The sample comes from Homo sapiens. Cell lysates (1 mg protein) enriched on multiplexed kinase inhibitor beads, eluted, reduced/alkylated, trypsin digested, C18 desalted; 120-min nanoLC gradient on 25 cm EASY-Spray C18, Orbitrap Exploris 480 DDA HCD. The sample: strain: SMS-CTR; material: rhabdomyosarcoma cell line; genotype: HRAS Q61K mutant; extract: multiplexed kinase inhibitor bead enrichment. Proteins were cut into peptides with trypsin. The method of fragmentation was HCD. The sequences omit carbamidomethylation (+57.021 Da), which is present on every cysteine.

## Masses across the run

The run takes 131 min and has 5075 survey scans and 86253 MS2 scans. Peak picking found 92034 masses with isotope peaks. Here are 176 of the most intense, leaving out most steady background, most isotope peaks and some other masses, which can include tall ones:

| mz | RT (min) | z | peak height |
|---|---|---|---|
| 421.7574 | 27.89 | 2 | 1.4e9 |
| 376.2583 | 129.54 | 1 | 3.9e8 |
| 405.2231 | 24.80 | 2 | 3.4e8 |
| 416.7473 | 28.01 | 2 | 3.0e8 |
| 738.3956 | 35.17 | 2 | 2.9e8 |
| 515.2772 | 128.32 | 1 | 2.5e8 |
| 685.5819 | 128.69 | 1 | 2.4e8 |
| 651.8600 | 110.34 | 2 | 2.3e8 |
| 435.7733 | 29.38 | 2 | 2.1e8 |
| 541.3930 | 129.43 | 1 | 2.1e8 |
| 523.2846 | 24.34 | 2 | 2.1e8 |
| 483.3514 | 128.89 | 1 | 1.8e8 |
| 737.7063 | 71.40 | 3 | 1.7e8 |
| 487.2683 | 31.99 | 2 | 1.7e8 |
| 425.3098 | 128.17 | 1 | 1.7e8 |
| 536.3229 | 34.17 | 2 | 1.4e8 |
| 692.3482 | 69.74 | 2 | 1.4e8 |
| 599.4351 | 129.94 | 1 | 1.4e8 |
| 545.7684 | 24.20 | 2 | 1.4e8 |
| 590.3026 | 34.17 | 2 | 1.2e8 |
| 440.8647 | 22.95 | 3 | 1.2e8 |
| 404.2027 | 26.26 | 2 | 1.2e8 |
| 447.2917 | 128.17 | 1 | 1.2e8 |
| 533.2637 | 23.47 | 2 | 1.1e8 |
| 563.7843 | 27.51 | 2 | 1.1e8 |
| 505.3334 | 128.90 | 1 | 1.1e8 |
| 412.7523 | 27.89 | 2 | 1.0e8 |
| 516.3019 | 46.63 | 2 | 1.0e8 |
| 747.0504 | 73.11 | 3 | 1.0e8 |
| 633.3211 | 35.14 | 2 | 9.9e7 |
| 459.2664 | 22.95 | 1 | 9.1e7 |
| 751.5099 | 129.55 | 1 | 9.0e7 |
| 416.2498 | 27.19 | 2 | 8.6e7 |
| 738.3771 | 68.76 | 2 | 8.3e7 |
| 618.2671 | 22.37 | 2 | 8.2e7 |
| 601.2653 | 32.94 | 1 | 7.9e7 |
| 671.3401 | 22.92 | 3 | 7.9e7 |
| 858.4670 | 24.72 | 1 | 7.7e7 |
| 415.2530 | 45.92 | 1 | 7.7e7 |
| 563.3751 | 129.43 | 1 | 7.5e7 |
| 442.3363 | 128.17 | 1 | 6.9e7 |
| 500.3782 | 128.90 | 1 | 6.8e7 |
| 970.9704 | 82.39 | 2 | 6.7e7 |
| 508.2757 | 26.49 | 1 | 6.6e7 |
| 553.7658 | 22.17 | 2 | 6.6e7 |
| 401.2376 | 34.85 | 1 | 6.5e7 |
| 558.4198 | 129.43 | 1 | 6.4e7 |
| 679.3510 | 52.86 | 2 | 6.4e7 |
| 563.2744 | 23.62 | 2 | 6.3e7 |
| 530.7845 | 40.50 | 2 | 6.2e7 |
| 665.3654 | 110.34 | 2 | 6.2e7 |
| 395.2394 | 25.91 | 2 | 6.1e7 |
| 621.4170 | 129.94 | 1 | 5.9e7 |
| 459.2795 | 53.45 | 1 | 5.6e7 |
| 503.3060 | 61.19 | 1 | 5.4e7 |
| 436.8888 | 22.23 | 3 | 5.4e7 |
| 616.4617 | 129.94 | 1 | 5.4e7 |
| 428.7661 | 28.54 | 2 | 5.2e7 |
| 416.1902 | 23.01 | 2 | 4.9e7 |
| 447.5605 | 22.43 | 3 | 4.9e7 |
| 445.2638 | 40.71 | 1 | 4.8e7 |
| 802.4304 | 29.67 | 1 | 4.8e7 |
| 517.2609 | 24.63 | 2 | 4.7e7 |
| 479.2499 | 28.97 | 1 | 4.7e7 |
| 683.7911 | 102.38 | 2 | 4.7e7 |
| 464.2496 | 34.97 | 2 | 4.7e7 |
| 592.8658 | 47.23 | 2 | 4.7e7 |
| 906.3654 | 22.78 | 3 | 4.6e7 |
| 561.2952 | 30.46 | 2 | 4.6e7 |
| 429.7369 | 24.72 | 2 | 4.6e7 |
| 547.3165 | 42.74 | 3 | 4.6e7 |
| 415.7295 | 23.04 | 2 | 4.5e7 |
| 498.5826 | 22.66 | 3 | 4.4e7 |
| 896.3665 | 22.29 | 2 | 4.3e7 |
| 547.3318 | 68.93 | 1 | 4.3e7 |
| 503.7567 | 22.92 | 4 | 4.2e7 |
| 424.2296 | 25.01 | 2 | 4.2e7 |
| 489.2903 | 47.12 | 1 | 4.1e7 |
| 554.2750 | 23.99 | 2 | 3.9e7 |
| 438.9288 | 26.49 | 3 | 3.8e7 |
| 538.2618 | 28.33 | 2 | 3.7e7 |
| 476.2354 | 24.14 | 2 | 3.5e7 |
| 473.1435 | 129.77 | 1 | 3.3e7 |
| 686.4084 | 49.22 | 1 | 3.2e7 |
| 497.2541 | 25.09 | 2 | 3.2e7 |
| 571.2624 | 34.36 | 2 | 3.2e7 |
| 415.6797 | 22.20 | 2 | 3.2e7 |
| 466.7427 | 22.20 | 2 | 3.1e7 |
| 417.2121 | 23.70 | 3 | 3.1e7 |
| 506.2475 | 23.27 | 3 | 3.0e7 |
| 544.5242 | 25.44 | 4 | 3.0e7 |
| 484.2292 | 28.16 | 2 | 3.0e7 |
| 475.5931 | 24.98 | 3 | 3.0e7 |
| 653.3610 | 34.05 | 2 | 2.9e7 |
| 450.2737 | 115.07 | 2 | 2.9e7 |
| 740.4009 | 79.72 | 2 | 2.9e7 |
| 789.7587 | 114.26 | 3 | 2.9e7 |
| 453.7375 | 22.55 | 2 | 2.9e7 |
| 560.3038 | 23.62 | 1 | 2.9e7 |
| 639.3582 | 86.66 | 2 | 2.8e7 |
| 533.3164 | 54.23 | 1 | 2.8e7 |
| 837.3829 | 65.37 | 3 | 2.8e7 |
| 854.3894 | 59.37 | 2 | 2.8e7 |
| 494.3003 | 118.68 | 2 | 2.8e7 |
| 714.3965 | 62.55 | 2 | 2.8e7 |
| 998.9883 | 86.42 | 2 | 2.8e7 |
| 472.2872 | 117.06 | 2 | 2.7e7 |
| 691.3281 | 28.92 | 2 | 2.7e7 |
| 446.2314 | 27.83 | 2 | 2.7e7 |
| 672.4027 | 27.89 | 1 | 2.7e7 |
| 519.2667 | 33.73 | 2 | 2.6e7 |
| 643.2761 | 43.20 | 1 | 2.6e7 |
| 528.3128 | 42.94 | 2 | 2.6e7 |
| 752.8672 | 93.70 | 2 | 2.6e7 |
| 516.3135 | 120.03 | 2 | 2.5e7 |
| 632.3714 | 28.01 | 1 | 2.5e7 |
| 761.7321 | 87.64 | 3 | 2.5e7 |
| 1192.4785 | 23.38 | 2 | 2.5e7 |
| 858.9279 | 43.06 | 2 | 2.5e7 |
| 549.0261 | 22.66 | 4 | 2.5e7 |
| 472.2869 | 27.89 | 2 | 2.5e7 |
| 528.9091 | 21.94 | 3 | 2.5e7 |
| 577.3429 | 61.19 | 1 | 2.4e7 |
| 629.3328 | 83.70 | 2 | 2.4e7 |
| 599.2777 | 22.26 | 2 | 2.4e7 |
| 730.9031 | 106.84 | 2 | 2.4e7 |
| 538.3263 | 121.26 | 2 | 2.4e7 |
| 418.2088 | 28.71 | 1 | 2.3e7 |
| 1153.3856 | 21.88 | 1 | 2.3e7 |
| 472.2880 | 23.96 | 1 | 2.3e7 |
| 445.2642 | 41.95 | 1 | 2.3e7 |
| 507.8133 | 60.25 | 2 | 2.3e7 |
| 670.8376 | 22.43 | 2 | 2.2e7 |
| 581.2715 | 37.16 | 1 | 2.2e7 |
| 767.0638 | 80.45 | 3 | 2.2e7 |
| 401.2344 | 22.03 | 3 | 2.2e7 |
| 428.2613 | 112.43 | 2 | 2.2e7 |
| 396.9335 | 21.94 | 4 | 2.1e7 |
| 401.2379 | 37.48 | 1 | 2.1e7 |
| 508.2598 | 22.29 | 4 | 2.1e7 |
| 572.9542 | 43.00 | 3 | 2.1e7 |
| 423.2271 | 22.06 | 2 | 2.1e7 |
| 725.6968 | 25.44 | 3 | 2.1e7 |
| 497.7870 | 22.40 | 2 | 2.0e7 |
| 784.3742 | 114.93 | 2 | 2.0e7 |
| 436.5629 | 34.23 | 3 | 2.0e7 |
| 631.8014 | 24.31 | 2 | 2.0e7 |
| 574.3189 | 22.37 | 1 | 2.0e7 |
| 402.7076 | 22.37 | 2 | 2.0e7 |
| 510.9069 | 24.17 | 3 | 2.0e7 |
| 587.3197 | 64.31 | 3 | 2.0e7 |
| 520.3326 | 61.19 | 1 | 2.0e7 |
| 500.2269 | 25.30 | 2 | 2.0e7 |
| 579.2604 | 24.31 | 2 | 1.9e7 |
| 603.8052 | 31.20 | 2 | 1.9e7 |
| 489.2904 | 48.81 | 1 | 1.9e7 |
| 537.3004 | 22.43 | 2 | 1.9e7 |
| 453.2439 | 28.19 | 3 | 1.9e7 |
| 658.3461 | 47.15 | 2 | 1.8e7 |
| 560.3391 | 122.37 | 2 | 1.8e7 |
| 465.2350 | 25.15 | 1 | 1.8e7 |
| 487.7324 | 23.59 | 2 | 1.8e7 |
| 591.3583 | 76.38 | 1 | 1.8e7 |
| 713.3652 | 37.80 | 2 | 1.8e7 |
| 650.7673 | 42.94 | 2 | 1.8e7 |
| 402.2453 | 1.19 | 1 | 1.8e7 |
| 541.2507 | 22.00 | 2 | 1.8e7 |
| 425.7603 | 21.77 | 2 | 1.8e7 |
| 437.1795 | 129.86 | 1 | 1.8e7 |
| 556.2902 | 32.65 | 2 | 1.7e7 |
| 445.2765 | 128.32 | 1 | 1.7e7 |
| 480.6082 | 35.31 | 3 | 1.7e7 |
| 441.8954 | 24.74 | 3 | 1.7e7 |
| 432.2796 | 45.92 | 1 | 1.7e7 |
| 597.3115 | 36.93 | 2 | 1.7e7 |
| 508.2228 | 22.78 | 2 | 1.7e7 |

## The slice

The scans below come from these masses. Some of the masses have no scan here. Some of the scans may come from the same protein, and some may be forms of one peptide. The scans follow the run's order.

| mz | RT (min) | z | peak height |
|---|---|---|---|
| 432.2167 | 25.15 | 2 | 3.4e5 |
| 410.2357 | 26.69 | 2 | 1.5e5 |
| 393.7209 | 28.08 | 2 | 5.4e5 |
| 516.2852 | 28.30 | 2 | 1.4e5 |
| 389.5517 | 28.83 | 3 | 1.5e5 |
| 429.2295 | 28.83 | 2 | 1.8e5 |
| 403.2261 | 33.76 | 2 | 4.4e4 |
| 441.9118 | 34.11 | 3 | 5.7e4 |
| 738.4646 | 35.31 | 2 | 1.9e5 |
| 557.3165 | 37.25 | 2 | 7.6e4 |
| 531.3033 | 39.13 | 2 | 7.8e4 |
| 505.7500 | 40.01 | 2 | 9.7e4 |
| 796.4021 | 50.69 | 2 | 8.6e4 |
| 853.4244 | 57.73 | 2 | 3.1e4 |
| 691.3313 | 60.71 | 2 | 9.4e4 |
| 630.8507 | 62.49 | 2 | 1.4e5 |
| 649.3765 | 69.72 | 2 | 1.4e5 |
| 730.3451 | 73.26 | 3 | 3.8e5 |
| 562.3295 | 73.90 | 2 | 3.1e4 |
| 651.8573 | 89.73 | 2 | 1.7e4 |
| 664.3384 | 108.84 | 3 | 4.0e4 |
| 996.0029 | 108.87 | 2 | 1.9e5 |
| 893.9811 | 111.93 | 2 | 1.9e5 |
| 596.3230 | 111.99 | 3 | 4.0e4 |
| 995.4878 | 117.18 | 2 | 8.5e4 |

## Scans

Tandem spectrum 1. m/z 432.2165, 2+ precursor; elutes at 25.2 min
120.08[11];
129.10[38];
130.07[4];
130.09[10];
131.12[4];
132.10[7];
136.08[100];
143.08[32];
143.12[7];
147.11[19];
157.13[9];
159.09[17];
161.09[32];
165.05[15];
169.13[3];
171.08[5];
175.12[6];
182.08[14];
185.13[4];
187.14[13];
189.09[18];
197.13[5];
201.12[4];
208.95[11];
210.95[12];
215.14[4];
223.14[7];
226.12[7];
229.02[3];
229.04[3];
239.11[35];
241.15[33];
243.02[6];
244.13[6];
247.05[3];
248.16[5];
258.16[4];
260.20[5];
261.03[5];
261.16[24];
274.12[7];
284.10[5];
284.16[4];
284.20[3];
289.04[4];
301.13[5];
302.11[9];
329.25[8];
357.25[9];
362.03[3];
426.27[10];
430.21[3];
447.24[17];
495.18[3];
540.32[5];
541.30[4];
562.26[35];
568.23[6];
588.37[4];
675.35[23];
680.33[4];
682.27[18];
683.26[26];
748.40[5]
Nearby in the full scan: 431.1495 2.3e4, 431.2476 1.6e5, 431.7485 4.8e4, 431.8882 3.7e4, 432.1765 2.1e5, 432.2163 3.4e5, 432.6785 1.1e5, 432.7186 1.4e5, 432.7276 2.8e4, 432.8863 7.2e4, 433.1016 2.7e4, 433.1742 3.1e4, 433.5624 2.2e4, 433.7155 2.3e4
Labelled peaks:
129.10 y1-H2O
130.09 y1-NH3
147.11 y1
159.09 immonium W
161.09 a2
171.08 b2-H2O
189.09 b2
244.13 y2-NH3
261.16 y2
284.16 b3-H2O
430.21 y3-NH3
447.24 y3
562.26 y4
675.35 y5
First choice: STIDWNK
Confidence: firm, 99%

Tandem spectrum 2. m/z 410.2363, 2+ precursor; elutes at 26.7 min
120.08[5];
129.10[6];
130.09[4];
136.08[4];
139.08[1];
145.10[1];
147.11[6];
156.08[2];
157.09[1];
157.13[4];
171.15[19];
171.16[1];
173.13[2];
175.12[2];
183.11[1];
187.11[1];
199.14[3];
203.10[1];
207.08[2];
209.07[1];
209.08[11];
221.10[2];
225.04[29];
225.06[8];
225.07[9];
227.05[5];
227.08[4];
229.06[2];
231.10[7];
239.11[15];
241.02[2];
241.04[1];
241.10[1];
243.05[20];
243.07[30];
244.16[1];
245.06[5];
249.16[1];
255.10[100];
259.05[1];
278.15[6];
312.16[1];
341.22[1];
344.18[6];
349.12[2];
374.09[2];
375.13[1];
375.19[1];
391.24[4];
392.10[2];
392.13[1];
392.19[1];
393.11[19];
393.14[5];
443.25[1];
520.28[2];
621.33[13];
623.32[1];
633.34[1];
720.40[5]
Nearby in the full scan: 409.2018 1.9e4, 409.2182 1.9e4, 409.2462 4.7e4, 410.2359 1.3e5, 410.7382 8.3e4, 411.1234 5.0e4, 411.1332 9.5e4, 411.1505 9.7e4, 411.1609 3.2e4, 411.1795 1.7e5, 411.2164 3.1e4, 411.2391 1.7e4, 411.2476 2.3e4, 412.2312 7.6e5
Labelled peaks:
129.10 y1-H2O
130.09 y1-NH3
147.11 y1
171.15 a2
199.14 b2
278.15 y2
391.24 y3
520.28 y4
621.33 y5
720.40 y6
First choice: VVTELMK
Confidence: good, 95%

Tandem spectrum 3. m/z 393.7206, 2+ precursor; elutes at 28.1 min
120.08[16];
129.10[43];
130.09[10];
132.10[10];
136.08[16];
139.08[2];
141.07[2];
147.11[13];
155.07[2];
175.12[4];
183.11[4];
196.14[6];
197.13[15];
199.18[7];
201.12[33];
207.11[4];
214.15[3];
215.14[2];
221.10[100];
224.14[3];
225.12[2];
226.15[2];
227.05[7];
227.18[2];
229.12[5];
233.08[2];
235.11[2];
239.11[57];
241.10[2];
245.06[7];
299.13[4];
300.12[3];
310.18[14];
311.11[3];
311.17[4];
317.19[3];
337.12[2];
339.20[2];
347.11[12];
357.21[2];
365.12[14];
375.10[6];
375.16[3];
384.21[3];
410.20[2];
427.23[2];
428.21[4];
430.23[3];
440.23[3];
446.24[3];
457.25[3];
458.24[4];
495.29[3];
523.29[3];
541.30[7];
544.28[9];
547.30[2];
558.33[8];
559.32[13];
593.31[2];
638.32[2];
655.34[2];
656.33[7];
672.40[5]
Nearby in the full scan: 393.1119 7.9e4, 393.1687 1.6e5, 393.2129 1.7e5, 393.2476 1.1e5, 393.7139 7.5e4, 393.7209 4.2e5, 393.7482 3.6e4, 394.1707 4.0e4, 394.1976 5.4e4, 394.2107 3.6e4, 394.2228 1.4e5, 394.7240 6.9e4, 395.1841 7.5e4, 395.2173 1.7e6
Labelled peaks:
132.10 y1
201.12 a2
229.12 b2
339.20 b3-H2O
357.21 b3
430.23 y4
523.29 b5-H2O
541.30 b5
558.33 y5
638.32 b6-NH3
655.34 b6
First choice: DLKPSNI
Confidence: speculative, 25%
Other possibilities: DLKPSNL [speculative, 25%]
Leucine and isoleucine cannot be told apart here.

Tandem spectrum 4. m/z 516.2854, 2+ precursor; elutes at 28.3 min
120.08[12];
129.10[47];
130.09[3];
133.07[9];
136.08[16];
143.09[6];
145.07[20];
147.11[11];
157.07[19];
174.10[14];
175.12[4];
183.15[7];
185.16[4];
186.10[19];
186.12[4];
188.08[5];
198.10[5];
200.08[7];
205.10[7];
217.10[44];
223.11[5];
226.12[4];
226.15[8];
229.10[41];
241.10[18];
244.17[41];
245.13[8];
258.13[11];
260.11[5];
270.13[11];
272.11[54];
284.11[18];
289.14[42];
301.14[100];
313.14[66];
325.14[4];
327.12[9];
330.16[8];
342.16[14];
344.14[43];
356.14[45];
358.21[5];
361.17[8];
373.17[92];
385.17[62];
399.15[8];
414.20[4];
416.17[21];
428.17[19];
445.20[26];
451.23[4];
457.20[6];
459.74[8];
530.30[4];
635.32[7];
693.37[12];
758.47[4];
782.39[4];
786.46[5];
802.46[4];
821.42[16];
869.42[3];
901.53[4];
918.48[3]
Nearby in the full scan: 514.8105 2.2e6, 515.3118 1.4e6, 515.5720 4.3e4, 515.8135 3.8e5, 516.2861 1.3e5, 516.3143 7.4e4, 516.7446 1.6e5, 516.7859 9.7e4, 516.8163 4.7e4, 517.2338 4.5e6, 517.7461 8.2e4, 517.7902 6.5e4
Labelled peaks:
136.08 immonium Y
175.12 y1
183.15 a2
451.23 y7-NH3 2+
459.74 y7 2+
530.30 y4
693.37 y5
821.42 y6
918.48 y7
First choice: LPQYQLNR
Confidence: fair, 70%

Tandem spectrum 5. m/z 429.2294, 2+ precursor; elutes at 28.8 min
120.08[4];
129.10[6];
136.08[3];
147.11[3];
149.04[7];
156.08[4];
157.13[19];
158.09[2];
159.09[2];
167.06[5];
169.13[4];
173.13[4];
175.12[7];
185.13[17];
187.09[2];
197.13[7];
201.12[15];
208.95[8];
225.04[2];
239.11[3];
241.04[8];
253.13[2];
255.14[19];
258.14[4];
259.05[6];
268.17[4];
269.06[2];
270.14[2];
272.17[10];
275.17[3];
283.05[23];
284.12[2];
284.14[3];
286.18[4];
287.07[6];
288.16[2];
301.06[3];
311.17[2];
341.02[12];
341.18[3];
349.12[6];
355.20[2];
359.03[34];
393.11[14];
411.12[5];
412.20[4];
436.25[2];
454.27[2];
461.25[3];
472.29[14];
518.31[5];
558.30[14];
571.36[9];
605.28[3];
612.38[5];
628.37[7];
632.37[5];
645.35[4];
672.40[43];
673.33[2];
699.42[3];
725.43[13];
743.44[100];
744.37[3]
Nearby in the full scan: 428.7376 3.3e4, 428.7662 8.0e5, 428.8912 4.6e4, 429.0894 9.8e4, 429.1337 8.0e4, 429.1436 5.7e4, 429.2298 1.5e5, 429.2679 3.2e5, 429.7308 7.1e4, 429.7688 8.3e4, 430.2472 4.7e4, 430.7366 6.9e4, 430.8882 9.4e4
Labelled peaks:
129.10 y1-H2O
147.11 y1
157.13 a2
159.09 immonium W
185.13 b2
258.14 y2-NH3
275.17 y2
461.25 y3
558.30 y4
673.33 y5
744.37 y6
First choice: LADPWQK
Confidence: good, 90%

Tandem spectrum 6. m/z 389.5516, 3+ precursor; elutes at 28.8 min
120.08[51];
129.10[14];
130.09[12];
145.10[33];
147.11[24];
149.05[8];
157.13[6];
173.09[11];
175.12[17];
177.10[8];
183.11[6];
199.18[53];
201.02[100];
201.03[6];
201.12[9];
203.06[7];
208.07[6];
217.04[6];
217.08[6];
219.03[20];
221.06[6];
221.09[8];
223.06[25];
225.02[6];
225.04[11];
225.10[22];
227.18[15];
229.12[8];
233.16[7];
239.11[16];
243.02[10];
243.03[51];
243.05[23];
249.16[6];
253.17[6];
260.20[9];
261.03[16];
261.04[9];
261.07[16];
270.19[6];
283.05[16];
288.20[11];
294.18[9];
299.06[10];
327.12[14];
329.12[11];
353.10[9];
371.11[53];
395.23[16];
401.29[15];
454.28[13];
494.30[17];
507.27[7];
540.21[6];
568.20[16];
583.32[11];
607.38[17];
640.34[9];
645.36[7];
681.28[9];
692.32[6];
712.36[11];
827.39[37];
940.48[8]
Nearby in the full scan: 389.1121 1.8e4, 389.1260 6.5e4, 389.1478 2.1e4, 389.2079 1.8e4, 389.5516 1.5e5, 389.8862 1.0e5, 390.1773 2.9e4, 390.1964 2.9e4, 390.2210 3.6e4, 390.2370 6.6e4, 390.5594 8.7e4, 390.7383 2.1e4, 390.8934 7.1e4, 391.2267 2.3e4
Labelled peaks:
129.10 y1-H2O
130.09 y1-NH3
147.11 y1
199.18 a2
227.18 b2
260.20 y2
454.28 y4
583.32 y5
712.36 y6
827.39 y7
940.48 y8
First choice: ILLDEEGHIK
Confidence: firm, 99%

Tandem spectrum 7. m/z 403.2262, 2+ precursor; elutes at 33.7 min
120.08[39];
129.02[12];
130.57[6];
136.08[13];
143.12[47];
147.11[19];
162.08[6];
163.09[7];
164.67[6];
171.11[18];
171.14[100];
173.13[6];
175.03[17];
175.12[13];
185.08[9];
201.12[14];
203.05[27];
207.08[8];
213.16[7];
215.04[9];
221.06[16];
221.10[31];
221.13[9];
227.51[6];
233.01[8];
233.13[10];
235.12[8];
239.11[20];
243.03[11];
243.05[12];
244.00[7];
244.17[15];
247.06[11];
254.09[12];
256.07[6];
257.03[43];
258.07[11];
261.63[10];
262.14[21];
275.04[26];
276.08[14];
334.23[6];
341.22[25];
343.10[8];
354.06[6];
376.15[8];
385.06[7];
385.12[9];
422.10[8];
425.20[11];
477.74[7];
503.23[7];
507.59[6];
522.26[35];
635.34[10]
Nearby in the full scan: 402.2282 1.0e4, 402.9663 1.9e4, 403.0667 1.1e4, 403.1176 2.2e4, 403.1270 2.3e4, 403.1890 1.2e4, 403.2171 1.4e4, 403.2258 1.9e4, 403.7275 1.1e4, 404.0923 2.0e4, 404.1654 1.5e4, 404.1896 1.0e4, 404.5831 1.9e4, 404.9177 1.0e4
Labelled peaks:
136.08 immonium Y
143.12 a2
147.11 y1
171.11 b2
261.63 y4 2+
262.14 y2
376.15 int. PYD
425.20 y3
522.26 y4
635.34 y5
First choice: GLLPYDK
Confidence: good, 95%

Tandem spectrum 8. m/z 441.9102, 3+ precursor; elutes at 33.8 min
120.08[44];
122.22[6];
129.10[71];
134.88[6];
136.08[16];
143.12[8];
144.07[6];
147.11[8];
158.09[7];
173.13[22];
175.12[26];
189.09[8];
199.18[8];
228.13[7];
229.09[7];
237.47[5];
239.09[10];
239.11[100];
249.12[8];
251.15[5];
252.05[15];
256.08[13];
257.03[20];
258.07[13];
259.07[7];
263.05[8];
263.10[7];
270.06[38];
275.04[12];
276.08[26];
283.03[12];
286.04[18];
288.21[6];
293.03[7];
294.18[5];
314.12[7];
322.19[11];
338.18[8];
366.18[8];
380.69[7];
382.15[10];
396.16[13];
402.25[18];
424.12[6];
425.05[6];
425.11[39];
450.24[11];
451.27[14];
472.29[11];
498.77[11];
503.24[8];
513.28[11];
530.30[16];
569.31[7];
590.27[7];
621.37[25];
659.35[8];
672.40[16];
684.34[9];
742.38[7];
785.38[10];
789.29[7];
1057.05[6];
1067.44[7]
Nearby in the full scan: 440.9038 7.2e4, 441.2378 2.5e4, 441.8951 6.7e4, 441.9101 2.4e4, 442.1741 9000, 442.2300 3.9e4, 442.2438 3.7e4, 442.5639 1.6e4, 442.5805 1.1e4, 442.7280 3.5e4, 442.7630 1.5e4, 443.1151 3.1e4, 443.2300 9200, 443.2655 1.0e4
Labelled peaks:
136.08 immonium Y
158.09 y1-NH3
175.12 y1
338.18 y2
366.18 b3
380.69 b7 2+
402.25 y7-H2O 2+
451.27 y3
503.24 b4
590.27 b5
621.37 y5
First choice: DHLHSLGIIYR
Confidence: firm, 99%

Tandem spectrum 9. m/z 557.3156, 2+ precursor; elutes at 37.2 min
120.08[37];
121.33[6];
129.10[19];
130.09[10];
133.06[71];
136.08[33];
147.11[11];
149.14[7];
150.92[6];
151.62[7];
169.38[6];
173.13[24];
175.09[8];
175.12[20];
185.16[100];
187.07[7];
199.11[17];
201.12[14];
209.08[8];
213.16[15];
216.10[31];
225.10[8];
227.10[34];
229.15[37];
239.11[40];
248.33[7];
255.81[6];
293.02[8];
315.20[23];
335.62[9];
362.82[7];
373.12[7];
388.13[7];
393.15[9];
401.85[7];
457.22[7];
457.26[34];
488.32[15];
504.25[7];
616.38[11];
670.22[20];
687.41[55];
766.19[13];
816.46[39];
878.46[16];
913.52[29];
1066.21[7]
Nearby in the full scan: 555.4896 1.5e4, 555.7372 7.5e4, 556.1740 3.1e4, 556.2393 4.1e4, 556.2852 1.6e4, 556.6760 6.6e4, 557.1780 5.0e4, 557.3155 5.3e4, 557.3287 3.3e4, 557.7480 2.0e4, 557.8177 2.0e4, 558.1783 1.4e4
Labelled peaks:
173.13 a2
175.12 y1
201.12 b2
457.26 y8 2+
488.32 y4
616.38 y5
687.41 y6
816.46 y7
913.52 y8
First choice: LSPEAQSLLR
Confidence: firm, 99%

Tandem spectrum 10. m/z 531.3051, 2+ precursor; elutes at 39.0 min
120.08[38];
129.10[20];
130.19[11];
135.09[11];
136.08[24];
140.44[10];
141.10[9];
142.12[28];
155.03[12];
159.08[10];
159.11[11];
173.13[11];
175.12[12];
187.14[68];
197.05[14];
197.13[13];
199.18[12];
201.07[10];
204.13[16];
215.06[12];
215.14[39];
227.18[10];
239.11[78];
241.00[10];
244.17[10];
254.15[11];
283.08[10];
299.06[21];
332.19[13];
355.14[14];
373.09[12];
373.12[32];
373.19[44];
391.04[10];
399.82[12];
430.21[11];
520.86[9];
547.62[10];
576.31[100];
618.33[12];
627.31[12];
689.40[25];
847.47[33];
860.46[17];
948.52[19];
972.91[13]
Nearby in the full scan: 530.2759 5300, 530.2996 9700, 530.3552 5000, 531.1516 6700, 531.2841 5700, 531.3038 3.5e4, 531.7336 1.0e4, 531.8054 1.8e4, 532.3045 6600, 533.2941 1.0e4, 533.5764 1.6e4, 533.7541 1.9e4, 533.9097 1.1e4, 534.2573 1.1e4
Labelled peaks:
120.08 immonium F
129.10 y1-H2O
159.08 int. TG
187.14 a2
197.13 b2-H2O
204.13 y2
215.14 b2
244.17 a3
254.15 b3-H2O
332.19 y3
373.19 int. PFQ
430.21 int. PFQG
576.31 y5
689.40 y6
847.47 y8
948.52 y9
First choice: LTGTLPFQGK
Confidence: firm, 99%

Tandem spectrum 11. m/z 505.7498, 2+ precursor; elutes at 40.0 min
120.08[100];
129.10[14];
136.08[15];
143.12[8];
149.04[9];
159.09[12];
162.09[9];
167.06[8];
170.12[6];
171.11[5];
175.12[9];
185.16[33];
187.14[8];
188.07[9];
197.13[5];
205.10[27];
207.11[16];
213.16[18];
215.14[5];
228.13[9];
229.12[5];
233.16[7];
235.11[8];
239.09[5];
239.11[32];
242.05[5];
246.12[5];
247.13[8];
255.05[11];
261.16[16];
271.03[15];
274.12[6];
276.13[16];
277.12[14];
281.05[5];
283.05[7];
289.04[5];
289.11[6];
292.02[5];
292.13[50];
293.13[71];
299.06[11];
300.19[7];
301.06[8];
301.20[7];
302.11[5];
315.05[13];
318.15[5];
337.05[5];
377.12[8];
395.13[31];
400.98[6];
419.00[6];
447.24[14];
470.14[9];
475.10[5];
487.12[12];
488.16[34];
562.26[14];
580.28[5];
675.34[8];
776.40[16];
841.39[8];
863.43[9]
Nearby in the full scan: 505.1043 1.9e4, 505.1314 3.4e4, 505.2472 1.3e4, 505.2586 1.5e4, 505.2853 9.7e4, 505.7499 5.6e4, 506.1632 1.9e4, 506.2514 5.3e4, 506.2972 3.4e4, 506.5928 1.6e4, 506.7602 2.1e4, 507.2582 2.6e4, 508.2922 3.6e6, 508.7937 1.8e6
Against scan 1, this peptide measures about 147.07 Da heavier. Shared peaks include that scan's y2, y3, y4 and y5.
Labelled peaks:
120.08 immonium F
129.10 y1-H2O
159.09 immonium W
207.11 a2
235.11 b2
261.16 y2
318.15 b3-H2O
447.24 y3
562.26 y4
675.34 y5
776.40 y6
863.43 y7
First choice: FSTIDWNK
Confidence: good, 95%

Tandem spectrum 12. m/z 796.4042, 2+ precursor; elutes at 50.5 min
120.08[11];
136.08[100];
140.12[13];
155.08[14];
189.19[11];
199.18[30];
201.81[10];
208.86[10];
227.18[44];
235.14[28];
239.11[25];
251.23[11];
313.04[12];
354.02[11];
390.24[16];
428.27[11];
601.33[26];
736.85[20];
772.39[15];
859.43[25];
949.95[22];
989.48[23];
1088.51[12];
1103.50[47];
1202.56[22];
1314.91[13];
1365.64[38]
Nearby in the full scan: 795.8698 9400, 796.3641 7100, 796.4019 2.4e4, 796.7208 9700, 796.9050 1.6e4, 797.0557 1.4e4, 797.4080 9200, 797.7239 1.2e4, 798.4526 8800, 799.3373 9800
Labelled peaks:
136.08 immonium Y
199.18 a2
227.18 b2
390.24 b3
601.33 y5
772.39 y7
859.43 y8
1103.50 y10
1202.56 y11
1365.64 y12
First choice: ILYVDESGNPESIR
Confidence: firm, 99%

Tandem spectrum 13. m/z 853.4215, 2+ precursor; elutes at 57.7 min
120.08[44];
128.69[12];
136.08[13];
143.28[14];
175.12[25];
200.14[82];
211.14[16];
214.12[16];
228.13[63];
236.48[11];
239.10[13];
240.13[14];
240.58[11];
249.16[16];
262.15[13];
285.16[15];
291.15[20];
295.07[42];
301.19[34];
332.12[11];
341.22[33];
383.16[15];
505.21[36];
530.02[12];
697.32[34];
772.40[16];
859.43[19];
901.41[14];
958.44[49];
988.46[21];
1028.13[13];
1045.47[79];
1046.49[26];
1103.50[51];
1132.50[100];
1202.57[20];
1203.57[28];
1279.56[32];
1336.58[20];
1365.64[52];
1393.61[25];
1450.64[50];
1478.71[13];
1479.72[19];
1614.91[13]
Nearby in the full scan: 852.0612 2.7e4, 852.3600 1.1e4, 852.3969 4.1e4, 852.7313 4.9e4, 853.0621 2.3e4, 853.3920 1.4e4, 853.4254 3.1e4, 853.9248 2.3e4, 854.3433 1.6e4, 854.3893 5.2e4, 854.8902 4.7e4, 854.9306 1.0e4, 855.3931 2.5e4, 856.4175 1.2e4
Against scan 12, the neutral mass is about 114.03 Da heavier. Recurring here: scan 12's y7, y8, y10 and y12. Shifted by that mass: that scan's b2 to 341.22 (b3 here).
Labelled peaks:
136.08 immonium Y
175.12 y1
200.14 a2
228.13 b2
341.22 b3
772.40 y7
859.43 y8
988.46 y9
1103.50 y10
1202.57 b11
1203.57 b11 isotope
1365.64 y12
1478.71 y13
1479.72 y13 isotope
First choice: NILYVDESGNPESIR
Confidence: firm, 99%

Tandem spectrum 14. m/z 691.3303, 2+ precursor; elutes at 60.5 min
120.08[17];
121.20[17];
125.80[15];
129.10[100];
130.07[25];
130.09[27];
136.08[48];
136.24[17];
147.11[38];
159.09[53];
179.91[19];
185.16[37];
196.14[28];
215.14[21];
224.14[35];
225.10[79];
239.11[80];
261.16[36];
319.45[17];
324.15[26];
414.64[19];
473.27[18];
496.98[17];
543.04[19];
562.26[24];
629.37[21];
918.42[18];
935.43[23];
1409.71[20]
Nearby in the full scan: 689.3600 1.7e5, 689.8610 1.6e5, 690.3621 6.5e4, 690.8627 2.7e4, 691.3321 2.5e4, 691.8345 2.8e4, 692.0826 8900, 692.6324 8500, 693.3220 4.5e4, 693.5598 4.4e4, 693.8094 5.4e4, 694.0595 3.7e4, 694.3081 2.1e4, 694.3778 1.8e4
Against scan 1, this peptide measures about 518.23 Da heavier. Recurring here: that scan's y1, y2 and y4.
Labelled peaks:
120.08 immonium F
129.10 y1-H2O
130.09 y1-NH3
147.11 y1
159.09 immonium W
225.10 b2
261.16 y2
562.26 y4
935.43 b8
First choice: HSFFSTIDWNK
Confidence: firm, 99%

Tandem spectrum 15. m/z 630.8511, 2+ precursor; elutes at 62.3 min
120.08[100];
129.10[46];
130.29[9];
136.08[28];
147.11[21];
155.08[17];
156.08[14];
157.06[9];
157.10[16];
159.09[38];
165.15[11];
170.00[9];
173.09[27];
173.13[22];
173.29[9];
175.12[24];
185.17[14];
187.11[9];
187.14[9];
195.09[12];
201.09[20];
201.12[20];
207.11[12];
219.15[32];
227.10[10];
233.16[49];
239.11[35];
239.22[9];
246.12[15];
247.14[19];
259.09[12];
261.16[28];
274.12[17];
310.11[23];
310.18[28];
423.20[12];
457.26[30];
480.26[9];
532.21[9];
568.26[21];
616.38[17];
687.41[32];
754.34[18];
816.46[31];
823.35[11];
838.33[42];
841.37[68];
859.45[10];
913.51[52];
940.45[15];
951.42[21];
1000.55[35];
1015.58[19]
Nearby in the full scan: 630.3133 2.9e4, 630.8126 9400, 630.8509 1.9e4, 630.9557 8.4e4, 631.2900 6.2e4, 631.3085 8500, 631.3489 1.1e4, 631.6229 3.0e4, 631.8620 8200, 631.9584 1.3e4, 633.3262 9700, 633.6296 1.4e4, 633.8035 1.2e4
Compared with scan 9, this peptide measures about 147.07 Da heavier. Shared peaks include scan 9's y1, y5, y6, y7, y8 and y8 2+.
Labelled peaks:
120.08 immonium F
175.12 y1
233.16 a2
261.16 b2
457.26 y8 2+
616.38 y5
687.41 y6
816.46 y7
913.51 y8
1000.55 y9
First choice: FLSPEAQSLLR
Confidence: firm, 99%

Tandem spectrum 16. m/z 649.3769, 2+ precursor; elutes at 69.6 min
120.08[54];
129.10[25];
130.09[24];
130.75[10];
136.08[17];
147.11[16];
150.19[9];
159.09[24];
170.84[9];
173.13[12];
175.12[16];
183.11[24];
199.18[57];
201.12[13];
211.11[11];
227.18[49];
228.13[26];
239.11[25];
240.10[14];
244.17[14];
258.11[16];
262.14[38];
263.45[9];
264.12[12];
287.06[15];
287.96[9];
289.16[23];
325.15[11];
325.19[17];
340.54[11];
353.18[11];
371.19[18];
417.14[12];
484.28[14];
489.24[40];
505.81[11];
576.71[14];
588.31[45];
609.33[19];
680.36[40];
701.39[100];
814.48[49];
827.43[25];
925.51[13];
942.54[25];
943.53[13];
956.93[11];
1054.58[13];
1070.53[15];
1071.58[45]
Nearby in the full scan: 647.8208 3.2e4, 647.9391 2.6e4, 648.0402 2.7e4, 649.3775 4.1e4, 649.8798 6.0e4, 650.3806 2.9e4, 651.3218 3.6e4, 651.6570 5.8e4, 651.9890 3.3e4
Labelled peaks:
175.12 y1
199.18 a2
227.18 b2
240.10 int. EQ-H2O
258.11 int. EQ
289.16 y2
353.18 int. LEQ-H2O
371.19 int. LEQ
484.28 b4
489.24 y4
588.31 y5
701.39 y6
814.48 y7
925.51 y8-NH3
942.54 y8
1071.58 y9
First choice: LLEQILVAENR
Confidence: firm, 99%

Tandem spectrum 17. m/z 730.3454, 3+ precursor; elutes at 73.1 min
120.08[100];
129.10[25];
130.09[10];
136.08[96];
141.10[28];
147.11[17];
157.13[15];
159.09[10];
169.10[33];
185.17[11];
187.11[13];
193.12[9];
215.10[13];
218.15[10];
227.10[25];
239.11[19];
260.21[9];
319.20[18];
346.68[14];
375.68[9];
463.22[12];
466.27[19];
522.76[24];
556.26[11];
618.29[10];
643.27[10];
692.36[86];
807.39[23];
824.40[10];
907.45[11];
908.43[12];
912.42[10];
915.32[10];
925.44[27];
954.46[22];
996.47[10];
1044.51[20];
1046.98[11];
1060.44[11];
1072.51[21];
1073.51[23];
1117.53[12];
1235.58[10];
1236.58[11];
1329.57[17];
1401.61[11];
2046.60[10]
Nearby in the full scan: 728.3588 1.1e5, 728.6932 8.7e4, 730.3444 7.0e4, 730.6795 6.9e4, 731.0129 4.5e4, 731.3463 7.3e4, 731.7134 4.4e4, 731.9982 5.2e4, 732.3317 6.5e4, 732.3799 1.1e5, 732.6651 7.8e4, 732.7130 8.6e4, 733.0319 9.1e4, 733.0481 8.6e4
Labelled peaks:
120.08 immonium F
129.10 y1-H2O
130.09 y1-NH3
136.08 immonium Y
141.10 a2
147.11 y1
169.10 b2
218.15 y2
227.10 int. PE
319.20 y3
346.68 y6 2+
463.22 b9 2+
466.27 y4
618.29 b11 2+
692.36 y6
807.39 y7
824.40 b8
925.44 b9
954.46 y8
1044.51 a10
1072.51 b10
1073.51 b10 isotope
1117.53 y9
1235.58 b11
1236.58 b11 isotope
First choice: PATGRPEDTFYFDPEFTAK
Confidence: firm, 99%

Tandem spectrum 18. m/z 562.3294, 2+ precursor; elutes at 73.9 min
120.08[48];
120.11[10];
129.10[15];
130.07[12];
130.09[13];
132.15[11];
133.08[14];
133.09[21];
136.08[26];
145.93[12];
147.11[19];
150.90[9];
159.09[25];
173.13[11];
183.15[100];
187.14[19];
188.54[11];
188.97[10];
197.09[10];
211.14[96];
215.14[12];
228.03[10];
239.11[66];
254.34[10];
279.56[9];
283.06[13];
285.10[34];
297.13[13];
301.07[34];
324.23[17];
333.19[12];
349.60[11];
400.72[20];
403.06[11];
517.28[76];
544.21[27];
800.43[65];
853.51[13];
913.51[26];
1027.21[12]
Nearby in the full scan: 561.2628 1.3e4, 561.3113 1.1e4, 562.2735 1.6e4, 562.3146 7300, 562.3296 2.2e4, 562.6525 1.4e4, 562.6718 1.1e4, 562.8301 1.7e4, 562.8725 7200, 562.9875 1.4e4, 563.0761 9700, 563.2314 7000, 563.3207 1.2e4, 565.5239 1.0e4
Labelled peaks:
129.10 y1-H2O
130.09 y1-NH3
147.11 y1
159.09 immonium W
183.15 a2
211.14 b2
324.23 b3
333.19 y2
400.72 y7 2+
517.28 y4
800.43 y7
913.51 y8
First choice: PILPSVPSWK
Confidence: firm, 99%

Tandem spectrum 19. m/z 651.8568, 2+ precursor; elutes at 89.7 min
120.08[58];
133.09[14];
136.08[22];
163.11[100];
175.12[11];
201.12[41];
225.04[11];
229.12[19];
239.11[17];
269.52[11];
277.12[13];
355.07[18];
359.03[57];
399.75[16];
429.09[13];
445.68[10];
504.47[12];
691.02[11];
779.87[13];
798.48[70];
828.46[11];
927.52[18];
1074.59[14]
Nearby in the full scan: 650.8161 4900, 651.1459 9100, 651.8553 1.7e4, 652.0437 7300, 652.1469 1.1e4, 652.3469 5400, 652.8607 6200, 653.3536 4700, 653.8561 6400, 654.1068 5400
Labelled peaks:
120.08 immonium F
175.12 y1
201.12 a2
229.12 b2
277.12 int. FE
399.75 y7 2+
798.48 y7
927.52 y8
1074.59 y9
First choice: DLFEPQTALLR
Confidence: good, 90%

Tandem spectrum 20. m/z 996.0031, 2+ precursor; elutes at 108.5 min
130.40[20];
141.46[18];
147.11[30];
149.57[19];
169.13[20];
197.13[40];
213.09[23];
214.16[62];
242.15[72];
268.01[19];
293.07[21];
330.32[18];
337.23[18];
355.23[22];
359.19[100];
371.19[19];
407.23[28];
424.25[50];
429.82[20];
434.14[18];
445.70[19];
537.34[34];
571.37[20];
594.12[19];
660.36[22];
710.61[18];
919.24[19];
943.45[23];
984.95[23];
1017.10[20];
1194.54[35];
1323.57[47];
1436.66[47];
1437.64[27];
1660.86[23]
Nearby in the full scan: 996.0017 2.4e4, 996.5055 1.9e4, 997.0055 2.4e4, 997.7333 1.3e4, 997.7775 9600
Labelled peaks:
147.11 y1
213.09 int. PD
214.16 a2
242.15 b2
337.23 b3-H2O
355.23 b3
359.19 y3
424.25 b4-H2O
537.34 b5-H2O
660.36 y6
1194.54 y11
1323.57 y12
1436.66 y13
First choice: QIISILESMSNDTSLPDK
Confidence: good, 90%

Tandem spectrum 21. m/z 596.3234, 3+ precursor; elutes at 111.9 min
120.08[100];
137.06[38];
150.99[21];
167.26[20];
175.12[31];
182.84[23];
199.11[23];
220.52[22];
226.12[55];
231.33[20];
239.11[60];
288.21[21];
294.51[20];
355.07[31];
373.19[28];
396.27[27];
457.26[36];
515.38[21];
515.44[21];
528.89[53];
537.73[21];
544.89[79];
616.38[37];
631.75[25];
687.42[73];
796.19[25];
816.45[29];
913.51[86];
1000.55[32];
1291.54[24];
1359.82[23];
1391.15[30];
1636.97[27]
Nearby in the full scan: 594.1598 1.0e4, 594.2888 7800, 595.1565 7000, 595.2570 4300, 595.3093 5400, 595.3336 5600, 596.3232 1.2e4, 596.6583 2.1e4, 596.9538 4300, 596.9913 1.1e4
Compared with scan 15, this peptide measures about 526.26 Da heavier. Shared peaks include that scan's y1, y5, y6, y7, y8, y8 2+ and y9.
Labelled peaks:
120.08 immonium F
175.12 y1
288.21 y2
373.19 int. PQF
457.26 y8 2+
616.38 y5
687.42 y6
816.45 y7
913.51 y8
1000.55 y9
First choice: LGMPQFLSPEAQSLLR
Confidence: good, 90%

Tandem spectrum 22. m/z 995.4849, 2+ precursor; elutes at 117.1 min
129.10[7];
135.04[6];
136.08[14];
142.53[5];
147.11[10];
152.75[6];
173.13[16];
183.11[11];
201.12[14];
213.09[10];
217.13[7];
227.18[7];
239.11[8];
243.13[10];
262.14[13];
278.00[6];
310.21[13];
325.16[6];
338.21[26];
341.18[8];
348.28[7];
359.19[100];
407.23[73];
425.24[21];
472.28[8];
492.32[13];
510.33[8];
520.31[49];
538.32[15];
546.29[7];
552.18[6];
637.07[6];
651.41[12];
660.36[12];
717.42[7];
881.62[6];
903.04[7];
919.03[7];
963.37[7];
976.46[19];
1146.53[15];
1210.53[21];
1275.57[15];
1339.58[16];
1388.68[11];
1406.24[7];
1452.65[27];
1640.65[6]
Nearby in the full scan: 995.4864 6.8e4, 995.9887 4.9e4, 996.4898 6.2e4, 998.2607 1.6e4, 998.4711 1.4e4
Against scan 20, this peptide measures about 1.04 Da lighter. Shared peaks include scan 20's y1, y3 and y6.
Labelled peaks:
129.10 y1-H2O
147.11 y1
173.13 int. IS-CO
183.11 int. IS-H2O
201.12 int. IS
213.09 int. PD
227.18 int. II
243.13 int. LE
262.14 y2
310.21 a3
338.21 b3
341.18 y3-H2O
359.19 y3
407.23 b4-H2O
425.24 b4
472.28 y4
510.33 a5
520.31 b5-H2O
538.32 b5
651.41 b6
660.36 y6
976.46 y9
1146.53 y11-CH4SO
1210.53 y11
1275.57 y12-CH4SO
1339.58 y12
1452.65 y13
First choice: (-17.03)-QIISILESM(+15.99)SNDTSLPDK
Confidence: firm, 99%

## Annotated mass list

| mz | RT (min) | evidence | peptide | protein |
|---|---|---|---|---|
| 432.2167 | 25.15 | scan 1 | STIDWNK | RPS6KA3 (or a close relative) |
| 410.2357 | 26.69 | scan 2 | VVTELMK | RPS6KA3 |
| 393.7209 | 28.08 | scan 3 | DLKPSNI (only a guess) | RPS6KA3 (or a close relative), if the peptide is right |
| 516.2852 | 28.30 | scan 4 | LPQYQLNR (uncertain) | RPS6KA3, if the peptide is right |
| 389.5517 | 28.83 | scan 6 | ILLDEEGHIK | RPS6KA3 (or a close relative) |
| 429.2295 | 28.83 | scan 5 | LADPWQK | RPS6KA3 |
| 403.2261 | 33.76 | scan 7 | GLLPYDK | MED23 |
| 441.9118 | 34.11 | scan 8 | DHLHSLGIIYR | RPS6KA3 (or a close relative) |
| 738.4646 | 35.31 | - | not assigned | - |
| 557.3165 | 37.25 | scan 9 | LSPEAQSLLR | RPS6KA3 |
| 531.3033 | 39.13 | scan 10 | LTGTLPFQGK | RPS6KA3 (or a close relative) |
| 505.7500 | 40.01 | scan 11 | FSTIDWNK | RPS6KA3 |
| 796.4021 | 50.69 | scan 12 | ILYVDESGNPESIR | RPS6KA3 |
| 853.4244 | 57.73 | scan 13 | NILYVDESGNPESIR | RPS6KA3 |
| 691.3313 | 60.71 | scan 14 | HSFFSTIDWNK | RPS6KA3 |
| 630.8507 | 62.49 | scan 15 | FLSPEAQSLLR | RPS6KA3 |
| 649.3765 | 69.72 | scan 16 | LLEQILVAENR | SARM1 |
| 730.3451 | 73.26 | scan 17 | PATGRPEDTFYFDPEFTAK | RPS6KA3 |
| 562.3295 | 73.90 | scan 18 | PILPSVPSWK | SARM1 |
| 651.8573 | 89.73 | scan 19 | DLFEPQTALLR | MED23 |
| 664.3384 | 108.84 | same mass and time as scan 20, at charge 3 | QIISILESMSNDTSLPDK | MAP3K20 |
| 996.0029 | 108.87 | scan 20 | QIISILESMSNDTSLPDK | MAP3K20 |
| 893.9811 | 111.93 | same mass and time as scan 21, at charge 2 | LGMPQFLSPEAQSLLR | RPS6KA3 |
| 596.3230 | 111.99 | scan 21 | LGMPQFLSPEAQSLLR | RPS6KA3 |
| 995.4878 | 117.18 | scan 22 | (-17.03)-QIISILESM(+15.99)SNDTSLPDK | MAP3K20 |

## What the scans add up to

- Scans 1, 2, 5, 6, 8, 9, 10, 11, 12, 13, 14, 15, 17 and 21: 14 peptides of Ribosomal protein S6 kinase alpha-3 (RPS6KA3, P51812). These scans cover residues 6-12, 182-192, 199-208, 262-271, 285-300, 324-334, 346-364, 491-497 and 544-558 of its 740 residues. 4 of the peptides could also come from a close relative. Scans 3 and 4 may belong here too.
- Scans 7 and 19: 2 peptides of Mediator of RNA polymerase II transcription subunit 23 (MED23, Q9ULK4). These scans cover residues 254-271 of its 1368 residues.
- Scans 16 and 18: 2 peptides of NAD(+) hydrolase SARM1 (SARM1, Q6SZW1). These scans cover residues 147-157 and 404-413 of its 724 residues.